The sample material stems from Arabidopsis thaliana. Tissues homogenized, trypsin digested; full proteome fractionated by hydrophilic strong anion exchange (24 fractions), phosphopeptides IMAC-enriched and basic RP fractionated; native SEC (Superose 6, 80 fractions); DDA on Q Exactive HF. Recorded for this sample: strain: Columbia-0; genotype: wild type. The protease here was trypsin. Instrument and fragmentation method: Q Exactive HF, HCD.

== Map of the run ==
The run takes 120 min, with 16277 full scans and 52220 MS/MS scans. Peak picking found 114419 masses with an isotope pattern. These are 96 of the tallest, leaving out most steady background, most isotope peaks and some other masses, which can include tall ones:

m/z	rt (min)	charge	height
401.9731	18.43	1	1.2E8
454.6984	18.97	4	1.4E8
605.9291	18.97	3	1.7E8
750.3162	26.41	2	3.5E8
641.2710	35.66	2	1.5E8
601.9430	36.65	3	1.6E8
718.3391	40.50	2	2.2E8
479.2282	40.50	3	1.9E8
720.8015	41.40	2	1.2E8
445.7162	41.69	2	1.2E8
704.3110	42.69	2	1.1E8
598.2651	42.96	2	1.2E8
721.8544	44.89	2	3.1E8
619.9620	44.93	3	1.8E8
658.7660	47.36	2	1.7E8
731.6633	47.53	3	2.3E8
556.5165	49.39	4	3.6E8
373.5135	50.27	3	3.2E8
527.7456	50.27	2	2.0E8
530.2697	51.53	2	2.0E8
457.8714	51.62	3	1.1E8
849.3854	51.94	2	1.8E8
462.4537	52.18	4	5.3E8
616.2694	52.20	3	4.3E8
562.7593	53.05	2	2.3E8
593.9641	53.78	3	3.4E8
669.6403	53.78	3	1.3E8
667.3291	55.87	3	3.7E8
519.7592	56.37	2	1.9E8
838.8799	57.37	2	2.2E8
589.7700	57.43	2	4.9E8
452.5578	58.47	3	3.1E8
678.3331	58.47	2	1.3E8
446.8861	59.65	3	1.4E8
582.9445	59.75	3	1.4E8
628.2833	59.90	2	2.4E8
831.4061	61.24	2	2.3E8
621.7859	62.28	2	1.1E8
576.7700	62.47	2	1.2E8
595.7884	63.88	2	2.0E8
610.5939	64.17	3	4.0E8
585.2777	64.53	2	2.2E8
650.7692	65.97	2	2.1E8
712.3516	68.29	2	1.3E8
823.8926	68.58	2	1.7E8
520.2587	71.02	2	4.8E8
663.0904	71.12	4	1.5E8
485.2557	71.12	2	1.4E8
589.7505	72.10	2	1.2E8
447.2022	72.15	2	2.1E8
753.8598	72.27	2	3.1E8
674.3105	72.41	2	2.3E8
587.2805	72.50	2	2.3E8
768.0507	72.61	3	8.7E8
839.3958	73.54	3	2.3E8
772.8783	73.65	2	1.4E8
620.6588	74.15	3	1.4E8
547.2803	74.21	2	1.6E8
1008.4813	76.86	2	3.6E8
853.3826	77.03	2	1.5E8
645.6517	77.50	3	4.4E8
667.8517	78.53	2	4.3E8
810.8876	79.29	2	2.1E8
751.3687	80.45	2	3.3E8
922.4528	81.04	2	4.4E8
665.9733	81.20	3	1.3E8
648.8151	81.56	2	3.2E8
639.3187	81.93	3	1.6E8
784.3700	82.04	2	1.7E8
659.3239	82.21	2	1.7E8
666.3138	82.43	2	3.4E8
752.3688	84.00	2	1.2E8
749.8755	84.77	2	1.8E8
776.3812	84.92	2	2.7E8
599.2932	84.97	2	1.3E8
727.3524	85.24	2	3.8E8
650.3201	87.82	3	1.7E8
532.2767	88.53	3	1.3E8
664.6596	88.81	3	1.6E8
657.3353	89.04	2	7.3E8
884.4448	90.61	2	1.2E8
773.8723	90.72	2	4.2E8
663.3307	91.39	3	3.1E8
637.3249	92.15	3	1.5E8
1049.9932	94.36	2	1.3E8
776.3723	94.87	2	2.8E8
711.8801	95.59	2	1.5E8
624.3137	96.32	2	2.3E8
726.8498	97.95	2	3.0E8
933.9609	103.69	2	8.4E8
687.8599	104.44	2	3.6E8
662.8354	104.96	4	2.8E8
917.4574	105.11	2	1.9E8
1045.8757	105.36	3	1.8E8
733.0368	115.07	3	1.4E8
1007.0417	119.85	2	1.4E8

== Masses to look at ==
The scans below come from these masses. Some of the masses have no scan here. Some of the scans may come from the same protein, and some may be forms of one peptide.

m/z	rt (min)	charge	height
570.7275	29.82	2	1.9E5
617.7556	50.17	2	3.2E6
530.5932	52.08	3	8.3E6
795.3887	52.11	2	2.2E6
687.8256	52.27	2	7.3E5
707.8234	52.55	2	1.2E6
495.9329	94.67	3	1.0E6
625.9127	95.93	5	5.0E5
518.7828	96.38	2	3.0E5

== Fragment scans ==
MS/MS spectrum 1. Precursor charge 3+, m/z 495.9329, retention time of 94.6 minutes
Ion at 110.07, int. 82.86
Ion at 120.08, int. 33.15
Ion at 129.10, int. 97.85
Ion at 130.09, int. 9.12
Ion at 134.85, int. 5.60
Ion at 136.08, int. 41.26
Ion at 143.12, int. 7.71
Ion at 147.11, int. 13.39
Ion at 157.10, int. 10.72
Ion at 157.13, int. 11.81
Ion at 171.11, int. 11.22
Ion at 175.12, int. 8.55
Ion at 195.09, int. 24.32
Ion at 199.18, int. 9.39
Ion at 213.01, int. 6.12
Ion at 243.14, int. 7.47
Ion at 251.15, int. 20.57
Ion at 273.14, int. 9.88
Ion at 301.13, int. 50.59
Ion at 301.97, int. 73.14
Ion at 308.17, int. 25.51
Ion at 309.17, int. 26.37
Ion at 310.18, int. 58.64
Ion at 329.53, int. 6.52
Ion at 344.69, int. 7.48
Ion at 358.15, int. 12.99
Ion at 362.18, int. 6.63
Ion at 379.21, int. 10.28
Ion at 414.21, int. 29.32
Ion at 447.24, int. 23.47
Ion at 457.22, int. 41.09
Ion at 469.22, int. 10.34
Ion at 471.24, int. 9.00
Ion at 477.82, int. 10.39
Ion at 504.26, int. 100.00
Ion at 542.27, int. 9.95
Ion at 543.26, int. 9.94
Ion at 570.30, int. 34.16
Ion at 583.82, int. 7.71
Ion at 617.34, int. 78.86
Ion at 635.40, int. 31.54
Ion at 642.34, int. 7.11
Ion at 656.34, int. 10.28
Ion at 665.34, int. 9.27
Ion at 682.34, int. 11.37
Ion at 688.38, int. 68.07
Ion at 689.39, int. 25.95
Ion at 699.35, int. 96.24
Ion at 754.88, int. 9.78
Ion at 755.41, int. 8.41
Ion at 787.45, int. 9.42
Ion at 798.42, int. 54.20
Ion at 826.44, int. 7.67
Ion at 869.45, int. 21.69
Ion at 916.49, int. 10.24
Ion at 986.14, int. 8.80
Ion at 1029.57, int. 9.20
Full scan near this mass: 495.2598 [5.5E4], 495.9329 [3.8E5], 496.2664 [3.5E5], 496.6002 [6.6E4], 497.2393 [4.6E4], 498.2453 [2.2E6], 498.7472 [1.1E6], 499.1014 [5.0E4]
ID: [Carbamyl]-LYHLEVALGHYK
Confidence in the match: good
Runners-up: nothing close
Assignments: 147.11 = y1, 310.18 = y2, 447.24 = y3, 504.26 = y4, 617.34 = y5, 309.17 = y5²⁺, 688.38 = y6, 344.69 = y6²⁺, 787.45 = y7, 916.49 = y8, 1029.57 = y9, 583.82 = y10²⁺, 665.34 = y11²⁺, 157.10 = b1, 457.22 = b3, 570.30 = b4, 699.35 = b5, 798.42 = b6, 869.45 = b7, 130.09 = y1-NH3, 656.34 = y11-H2O²⁺, 129.10 = a1, 143.12 = int(VA-CO), 171.11 = int(VA), 195.09 = int(GH), 243.14 = int(LE), 251.15 = int(HL), 273.14 = int(YH-CO), 301.13 = int(YH), 308.17 = int(LGH), 358.15 = int(GHY), 379.21 = int(ALGH), 414.21 = int(YHL), 543.26 = int(YHLE), 110.07 = H immonium, 136.08 = Y immonium

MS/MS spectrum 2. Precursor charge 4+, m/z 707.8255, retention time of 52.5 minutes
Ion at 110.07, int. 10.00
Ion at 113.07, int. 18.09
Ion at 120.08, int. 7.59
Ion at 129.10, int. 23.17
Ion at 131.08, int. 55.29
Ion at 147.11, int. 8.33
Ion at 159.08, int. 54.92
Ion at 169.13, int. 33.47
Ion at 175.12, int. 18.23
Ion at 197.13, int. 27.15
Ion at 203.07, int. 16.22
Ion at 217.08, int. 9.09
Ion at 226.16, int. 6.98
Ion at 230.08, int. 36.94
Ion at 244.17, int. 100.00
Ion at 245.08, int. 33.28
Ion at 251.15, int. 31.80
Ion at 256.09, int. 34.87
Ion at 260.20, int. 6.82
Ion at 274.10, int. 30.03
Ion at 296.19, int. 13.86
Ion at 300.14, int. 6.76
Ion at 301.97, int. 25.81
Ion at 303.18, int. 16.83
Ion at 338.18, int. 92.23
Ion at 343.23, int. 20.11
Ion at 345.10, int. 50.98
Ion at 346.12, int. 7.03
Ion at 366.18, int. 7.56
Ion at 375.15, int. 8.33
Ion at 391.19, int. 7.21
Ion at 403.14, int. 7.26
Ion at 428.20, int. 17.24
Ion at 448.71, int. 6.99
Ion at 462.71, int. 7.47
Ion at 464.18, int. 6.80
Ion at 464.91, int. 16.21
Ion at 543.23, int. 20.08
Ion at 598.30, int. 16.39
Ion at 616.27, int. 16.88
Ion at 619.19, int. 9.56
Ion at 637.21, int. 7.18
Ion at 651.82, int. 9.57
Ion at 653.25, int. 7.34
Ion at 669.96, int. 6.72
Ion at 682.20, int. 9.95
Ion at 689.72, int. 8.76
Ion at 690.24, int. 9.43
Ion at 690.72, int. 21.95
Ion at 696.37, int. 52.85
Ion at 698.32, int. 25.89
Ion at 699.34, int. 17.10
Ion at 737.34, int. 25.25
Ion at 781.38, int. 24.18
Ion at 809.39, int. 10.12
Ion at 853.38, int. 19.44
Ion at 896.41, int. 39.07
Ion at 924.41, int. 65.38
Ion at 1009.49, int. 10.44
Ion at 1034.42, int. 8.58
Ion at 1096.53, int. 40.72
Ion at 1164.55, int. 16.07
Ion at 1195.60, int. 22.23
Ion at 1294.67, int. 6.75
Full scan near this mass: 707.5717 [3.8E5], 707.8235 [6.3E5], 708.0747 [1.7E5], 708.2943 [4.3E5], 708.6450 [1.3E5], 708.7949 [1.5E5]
ID: ASDETC[Carbamidomethyl]DTNKENAPVVSIDGHEDVPK with an M+1 precursor
Confidence in the match: good
Runners-up: nothing close
Assignments: 147.11 = y1, 244.17 = y2, 343.23 = y3, 781.38 = y7, 391.19 = y7²⁺, 896.41 = y8, 448.71 = y8²⁺, 1009.49 = y9, 1096.53 = y10, 366.18 = y10³⁺, 1195.60 = y11, 598.30 = y11²⁺, 1294.67 = y12, 696.37 = y13²⁺, 159.08 = b2, 274.10 = b3, 403.14 = b4, 129.10 = y1-H2O, 226.16 = y2-H2O, 256.09 = b3-H2O, 131.08 = a2, 375.15 = a4, 296.19 = int(PVV), 110.07 = H immonium

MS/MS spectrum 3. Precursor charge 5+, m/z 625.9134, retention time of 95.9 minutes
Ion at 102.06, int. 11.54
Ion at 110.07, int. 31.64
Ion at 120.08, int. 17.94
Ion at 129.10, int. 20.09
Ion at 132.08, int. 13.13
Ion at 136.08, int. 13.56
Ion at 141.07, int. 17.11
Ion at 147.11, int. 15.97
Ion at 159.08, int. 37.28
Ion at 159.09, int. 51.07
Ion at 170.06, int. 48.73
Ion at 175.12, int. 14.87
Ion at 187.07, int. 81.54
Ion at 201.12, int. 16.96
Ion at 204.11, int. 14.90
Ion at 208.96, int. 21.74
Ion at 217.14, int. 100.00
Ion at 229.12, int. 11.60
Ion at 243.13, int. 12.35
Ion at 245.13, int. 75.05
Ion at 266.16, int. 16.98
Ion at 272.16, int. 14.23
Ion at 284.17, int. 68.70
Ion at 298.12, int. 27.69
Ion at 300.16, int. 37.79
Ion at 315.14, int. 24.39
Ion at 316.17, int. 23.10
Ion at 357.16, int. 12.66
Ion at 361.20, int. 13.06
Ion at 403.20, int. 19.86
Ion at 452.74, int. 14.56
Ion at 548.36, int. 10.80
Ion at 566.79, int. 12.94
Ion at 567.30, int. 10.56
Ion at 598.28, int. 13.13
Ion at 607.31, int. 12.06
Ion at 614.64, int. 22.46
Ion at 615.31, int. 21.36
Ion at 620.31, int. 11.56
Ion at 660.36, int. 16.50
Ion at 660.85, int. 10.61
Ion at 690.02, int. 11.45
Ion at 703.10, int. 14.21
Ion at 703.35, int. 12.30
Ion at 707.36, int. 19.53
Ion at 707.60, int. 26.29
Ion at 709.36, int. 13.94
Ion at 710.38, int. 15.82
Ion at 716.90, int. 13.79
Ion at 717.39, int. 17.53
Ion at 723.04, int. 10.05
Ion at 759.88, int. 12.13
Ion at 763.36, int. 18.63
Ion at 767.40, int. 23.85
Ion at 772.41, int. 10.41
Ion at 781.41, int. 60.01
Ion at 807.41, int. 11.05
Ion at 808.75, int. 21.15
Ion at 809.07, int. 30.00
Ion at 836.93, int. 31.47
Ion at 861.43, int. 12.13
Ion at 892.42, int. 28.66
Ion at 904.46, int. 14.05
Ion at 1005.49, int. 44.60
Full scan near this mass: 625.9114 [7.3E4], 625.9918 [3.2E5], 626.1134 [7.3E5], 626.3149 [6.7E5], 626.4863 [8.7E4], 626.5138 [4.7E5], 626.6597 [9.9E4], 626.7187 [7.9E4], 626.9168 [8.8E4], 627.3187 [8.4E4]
ID: GEIPFASPC[Carbamidomethyl]VIGHEITGEVVEHGPLTDHK
Confidence in the match: firm
Runners-up: nothing close
Assignments: 147.11 = y1, 284.17 = y2, 710.38 = y6, 767.40 = y7, 904.46 = y8, 452.74 = y8²⁺, 566.79 = y10²⁺, 709.36 = y13²⁺, 759.88 = y14²⁺, 690.02 = y19³⁺, 723.04 = y20³⁺, 861.43 = y24³⁺, 187.07 = b2, 300.16 = b3, 615.31 = b6, 129.10 = y1-H2O, 266.16 = y2-H2O, 807.41 = y15-H2O²⁺, 159.08 = a2, 272.16 = a3, 316.17 = int(PFA), 357.16 = int(PC[Carbamidomethyl]V), 403.20 = int(PFAS), 102.06 = E immonium, 110.07 = H immonium, 120.08 = F immonium

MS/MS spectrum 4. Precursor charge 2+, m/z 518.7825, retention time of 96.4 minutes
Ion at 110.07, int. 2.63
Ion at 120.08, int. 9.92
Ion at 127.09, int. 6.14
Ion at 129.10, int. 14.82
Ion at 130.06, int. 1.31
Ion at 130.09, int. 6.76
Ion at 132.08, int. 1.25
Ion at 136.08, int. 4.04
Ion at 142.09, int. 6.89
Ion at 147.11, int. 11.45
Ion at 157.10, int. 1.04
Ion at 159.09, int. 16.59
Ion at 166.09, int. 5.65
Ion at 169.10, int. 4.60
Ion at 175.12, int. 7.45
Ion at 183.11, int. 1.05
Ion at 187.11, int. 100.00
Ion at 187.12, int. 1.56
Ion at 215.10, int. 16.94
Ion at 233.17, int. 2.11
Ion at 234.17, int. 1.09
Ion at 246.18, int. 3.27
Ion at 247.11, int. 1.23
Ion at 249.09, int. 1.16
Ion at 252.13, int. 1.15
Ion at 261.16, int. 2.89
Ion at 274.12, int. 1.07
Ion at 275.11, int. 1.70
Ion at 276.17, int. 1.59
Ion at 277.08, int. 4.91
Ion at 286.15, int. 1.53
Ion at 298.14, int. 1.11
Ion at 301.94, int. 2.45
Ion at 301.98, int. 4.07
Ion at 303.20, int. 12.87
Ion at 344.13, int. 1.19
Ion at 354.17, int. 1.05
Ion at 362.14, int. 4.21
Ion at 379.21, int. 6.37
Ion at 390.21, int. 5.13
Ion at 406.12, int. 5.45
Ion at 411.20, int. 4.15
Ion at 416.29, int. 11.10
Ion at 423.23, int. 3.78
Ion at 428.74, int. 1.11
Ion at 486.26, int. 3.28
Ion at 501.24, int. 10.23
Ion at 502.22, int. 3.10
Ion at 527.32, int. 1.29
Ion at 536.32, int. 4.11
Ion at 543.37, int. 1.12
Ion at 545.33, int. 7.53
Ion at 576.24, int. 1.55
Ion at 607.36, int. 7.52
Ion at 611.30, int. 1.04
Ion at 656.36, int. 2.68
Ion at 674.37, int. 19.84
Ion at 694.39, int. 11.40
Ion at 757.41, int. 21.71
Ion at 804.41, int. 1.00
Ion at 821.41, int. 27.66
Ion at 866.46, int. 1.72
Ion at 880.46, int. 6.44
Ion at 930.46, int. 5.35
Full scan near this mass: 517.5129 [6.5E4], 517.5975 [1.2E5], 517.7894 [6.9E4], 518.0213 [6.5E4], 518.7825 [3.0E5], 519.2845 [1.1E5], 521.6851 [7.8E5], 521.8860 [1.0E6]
ID: GVWSALFTR
Confidence in the match: firm
Runners-up: nothing close
Assignments: 175.12 = y1, 276.17 = y2, 423.23 = y3, 536.32 = y4, 607.36 = y5, 694.39 = y6, 880.46 = y7, 157.10 = b2, 501.24 = b5, 129.10 = a2, 120.08 = F immonium, 159.09 = W immonium

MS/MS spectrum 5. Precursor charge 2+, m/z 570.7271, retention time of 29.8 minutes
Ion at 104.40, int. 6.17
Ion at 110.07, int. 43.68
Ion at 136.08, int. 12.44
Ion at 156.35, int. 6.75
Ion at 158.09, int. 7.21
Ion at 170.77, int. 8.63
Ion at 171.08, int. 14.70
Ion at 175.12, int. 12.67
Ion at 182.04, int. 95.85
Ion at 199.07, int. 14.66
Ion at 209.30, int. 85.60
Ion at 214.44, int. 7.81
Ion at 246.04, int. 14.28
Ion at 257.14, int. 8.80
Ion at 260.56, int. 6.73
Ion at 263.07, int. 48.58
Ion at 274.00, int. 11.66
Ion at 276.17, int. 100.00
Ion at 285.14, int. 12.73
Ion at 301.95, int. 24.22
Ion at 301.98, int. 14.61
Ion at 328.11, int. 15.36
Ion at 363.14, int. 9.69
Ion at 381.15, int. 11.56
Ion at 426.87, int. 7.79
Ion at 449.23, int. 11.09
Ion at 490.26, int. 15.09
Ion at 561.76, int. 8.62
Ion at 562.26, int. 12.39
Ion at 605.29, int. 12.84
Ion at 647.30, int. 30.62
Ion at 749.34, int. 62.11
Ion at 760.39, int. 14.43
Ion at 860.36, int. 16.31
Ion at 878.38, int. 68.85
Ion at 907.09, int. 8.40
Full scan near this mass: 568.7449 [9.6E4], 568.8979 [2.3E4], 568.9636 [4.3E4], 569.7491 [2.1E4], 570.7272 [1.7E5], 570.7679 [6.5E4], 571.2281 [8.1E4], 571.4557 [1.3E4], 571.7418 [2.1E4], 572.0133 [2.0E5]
ID: DM[Oxidation]EGSDVDTR
Confidence in the match: firm
Runners-up: nothing close
Assignments: 175.12 = y1, 276.17 = y2, 490.26 = y4, 605.29 = y5, 749.34 = y7, 878.38 = y8, 263.07 = b2, 158.09 = y1-NH3, 199.07 = b2-CH4SO, 328.11 = b3-CH4SO

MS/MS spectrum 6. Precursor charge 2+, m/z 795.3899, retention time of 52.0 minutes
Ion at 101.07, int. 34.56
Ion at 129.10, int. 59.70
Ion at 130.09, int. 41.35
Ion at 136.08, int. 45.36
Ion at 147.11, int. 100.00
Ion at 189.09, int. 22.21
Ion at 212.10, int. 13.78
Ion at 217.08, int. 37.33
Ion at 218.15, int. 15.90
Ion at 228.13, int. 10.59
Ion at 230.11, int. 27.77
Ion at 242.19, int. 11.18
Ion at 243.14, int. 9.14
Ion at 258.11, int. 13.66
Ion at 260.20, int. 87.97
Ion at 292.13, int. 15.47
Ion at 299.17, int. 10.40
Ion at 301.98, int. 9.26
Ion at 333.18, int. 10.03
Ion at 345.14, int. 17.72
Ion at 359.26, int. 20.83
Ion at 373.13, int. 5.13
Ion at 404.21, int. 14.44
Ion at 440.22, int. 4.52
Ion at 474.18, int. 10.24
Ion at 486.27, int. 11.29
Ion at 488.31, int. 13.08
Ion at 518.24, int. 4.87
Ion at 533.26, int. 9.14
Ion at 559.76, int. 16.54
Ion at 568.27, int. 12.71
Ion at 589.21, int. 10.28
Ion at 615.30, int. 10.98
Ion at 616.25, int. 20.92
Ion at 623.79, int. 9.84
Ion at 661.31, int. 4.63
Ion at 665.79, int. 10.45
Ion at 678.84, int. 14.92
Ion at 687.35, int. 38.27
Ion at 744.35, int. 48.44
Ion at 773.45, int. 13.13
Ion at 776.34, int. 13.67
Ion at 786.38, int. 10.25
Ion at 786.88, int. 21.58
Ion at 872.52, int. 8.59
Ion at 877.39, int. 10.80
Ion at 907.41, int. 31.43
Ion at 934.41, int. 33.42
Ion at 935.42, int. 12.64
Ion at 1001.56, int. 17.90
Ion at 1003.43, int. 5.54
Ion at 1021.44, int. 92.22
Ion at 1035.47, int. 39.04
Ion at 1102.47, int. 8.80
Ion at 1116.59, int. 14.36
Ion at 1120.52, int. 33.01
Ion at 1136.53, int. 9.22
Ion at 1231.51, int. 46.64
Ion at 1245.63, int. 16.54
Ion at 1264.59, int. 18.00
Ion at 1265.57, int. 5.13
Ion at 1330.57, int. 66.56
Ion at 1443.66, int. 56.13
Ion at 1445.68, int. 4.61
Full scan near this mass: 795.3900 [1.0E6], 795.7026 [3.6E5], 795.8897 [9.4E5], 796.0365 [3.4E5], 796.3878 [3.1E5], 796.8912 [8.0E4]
ID: SEQEDEVREEVLK
Confidence in the match: firm
Runners-up: nothing close
Assignments: 147.11 = y1, 260.20 = y2, 359.26 = y3, 488.31 = y4, 773.45 = y6, 872.52 = y7, 1001.56 = y8, 1116.59 = y9, 1245.63 = y10, 687.35 = y11²⁺, 217.08 = b2, 345.14 = b3, 474.18 = b4, 589.21 = b5, 1102.47 = b9, 1231.51 = b10, 616.25 = b10²⁺, 1330.57 = b11, 665.79 = b11²⁺, 1443.66 = b12, 129.10 = y1-H2O, 130.09 = y1-NH3, 242.19 = y2-H2O, 678.84 = y11-NH3²⁺, 189.09 = a2, 786.38 = parent-H2O²⁺, 786.88 = parent-NH3²⁺, 230.11 = int(EQ-CO), 258.11 = int(EQ), 373.13 = int(QED), 101.07 = Q immonium
Probable second peptide in the scan: SRLEEEYQTQVSGTDQEADAK/3 at m/z 795.36, with 218.15 = y2, 333.18 = y3, 404.21 = y4, 486.27 = b4, 533.26 = y5, 661.31 = y6, 744.35 = b6, 776.34 = y7, 877.39 = y8, 907.41 = b7, 934.41 = y9, 1021.44 = y10, 1035.47 = b8, 1120.52 = y11, 1136.53 = b9, 1264.59 = b10

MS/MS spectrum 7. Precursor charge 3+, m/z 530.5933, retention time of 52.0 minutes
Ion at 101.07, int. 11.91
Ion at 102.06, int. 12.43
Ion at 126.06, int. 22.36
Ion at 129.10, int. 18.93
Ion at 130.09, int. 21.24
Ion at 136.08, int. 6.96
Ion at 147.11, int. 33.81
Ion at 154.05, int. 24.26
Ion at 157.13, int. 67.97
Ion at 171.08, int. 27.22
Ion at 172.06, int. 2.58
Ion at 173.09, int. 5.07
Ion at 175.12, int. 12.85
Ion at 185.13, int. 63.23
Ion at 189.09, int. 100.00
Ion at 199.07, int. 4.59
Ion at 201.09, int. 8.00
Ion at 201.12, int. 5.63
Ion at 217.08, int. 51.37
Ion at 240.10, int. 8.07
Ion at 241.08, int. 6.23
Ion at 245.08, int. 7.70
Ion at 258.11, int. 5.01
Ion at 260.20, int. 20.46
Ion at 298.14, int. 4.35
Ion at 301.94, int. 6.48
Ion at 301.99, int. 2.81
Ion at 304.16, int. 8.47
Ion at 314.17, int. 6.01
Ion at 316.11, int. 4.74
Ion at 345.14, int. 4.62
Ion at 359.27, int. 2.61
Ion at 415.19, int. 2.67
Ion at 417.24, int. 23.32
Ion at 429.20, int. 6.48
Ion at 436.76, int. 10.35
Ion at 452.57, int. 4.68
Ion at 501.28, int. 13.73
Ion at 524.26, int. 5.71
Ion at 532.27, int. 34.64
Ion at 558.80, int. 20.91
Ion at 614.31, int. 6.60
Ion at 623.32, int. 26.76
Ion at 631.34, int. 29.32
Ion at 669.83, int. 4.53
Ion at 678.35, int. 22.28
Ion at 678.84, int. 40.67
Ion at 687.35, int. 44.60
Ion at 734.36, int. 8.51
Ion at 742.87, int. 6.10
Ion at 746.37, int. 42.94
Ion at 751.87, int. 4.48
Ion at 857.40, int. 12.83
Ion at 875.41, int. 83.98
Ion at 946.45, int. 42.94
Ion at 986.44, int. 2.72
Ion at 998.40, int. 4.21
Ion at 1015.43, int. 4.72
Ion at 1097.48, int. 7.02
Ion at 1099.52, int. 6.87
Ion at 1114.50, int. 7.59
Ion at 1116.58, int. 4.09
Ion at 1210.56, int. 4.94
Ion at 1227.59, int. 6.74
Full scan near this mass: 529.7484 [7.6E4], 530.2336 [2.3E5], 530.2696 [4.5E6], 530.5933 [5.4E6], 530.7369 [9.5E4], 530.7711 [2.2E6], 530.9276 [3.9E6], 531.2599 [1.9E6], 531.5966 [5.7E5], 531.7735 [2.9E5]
The same neutral mass as scan 6, at another charge and at about the same time. Recurring here: scan 6's b2, b3, y1, y2, y3, y9 and y11²⁺.
ID: SEQEDEVREEVLK
Confidence in the match: firm
Runners-up: nothing close
Assignments: 147.11 = y1, 260.20 = y2, 359.27 = y3, 436.76 = y7²⁺, 501.28 = y8²⁺, 1116.58 = y9, 558.80 = y9²⁺, 623.32 = y10²⁺, 687.35 = y11²⁺, 751.87 = y12²⁺, 217.08 = b2, 345.14 = b3, 129.10 = y1-H2O, 130.09 = y1-NH3, 614.31 = y10-H2O²⁺, 678.35 = y11-H2O²⁺, 678.84 = y11-NH3²⁺, 742.87 = y12-H2O²⁺, 199.07 = b2-H2O, 189.09 = a2, 101.07 = Q immonium, 102.06 = E immonium
Probable second peptide in the scan: LAEDVDLER/2 at m/z 530.27, with 175.12 = y1, 185.13 = b2, 304.16 = y2, 314.17 = b3, 417.24 = y3, 429.20 = b4, 532.27 = y4, 631.34 = y5, 746.37 = y6, 875.41 = y7, 946.45 = y8

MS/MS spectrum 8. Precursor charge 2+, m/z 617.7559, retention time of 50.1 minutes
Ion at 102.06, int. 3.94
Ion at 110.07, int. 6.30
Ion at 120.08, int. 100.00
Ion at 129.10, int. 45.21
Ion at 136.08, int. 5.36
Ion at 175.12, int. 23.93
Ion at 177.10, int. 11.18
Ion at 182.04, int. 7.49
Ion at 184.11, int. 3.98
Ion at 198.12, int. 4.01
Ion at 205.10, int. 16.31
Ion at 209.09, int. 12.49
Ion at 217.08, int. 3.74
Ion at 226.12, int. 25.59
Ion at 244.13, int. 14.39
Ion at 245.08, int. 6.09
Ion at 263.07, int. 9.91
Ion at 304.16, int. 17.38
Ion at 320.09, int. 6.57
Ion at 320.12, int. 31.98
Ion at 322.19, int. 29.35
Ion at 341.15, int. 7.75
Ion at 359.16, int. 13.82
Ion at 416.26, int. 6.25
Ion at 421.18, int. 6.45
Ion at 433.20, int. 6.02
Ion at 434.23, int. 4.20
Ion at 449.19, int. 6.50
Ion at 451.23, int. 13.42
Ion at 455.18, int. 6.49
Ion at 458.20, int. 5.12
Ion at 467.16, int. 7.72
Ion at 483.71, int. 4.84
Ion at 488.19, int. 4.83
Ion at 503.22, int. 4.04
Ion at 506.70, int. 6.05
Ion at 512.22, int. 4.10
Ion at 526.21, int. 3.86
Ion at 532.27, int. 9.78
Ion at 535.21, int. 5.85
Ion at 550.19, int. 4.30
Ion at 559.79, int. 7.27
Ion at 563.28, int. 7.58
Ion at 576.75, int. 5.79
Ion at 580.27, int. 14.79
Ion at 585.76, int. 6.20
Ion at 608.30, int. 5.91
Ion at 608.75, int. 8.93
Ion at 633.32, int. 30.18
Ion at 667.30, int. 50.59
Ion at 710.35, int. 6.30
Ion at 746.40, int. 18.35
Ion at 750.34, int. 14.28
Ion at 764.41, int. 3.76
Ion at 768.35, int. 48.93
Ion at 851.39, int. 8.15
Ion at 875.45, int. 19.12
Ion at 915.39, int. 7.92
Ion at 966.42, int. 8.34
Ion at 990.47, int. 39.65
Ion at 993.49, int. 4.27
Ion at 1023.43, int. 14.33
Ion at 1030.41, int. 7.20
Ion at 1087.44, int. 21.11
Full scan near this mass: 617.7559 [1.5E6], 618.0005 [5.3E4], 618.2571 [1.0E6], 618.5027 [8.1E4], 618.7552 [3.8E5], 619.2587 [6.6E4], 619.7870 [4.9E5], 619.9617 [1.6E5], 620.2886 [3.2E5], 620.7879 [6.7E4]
ID: FGDM[Oxidation]TSEEFR
Confidence in the match: firm
Runners-up: nothing close
Assignments: 175.12 = y1, 322.19 = y2, 451.23 = y3, 580.27 = y4, 667.30 = y5, 768.35 = y6, 915.39 = y7, 458.20 = y7²⁺, 1030.41 = y8, 1087.44 = y9, 205.10 = b2, 320.12 = b3, 467.16 = b4, 750.34 = y6-H2O, 851.39 = y7-CH4SO, 449.19 = y7-H2O²⁺, 966.42 = y8-CH4SO, 506.70 = y8-H2O²⁺, 1023.43 = y9-CH4SO, 535.21 = y9-H2O²⁺, 550.19 = b5-H2O, 177.10 = a2, 585.76 = parent-CH4SO²⁺, 608.75 = parent-H2O²⁺, 217.08 = int(SE), 263.07 = int(DM[Oxidation]), 320.09 = int(GDM[Oxidation]), 102.06 = E immonium, 120.08 = F immonium

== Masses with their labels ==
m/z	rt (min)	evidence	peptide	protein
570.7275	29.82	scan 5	DM[Oxidation]EGSDVDTR	CAS
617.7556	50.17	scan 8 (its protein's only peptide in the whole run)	FGDM[Oxidation]TSEEFR	CEP1 (rests on one peptide)
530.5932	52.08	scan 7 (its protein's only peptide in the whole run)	SEQEDEVREEVLK	hypothetical protein (A0A7G2ERW4) (rests on one peptide)
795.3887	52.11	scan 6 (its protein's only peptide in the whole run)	SEQEDEVREEVLK	hypothetical protein (A0A7G2ERW4) (rests on one peptide)
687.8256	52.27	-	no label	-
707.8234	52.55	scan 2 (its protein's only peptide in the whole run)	ASDETC[Carbamidomethyl]DTNKENAPVVSIDGHEDVPK with an M+1 precursor	CEP1 (rests on one peptide)
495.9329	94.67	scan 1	[Carbamyl]-LYHLEVALGHYK	DHAR2
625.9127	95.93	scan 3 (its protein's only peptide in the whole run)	GEIPFASPC[Carbamidomethyl]VIGHEITGEVVEHGPLTDHK	HER2 (rests on one peptide)
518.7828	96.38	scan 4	GVWSALFTR	CAS

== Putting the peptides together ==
- Scans 2 and 8: 2 peptides of KDEL-tailed cysteine endopeptidase CEP1 (CEP1, Q9FGR9). These scans cover residues 85-94 and 217-242 of its 361 residues.
- Scans 4 and 5: 2 peptides of Exportin-2 (CAS, Q9ZPY7). These scans cover residues 380-389 and 771-779 of its 972 residues.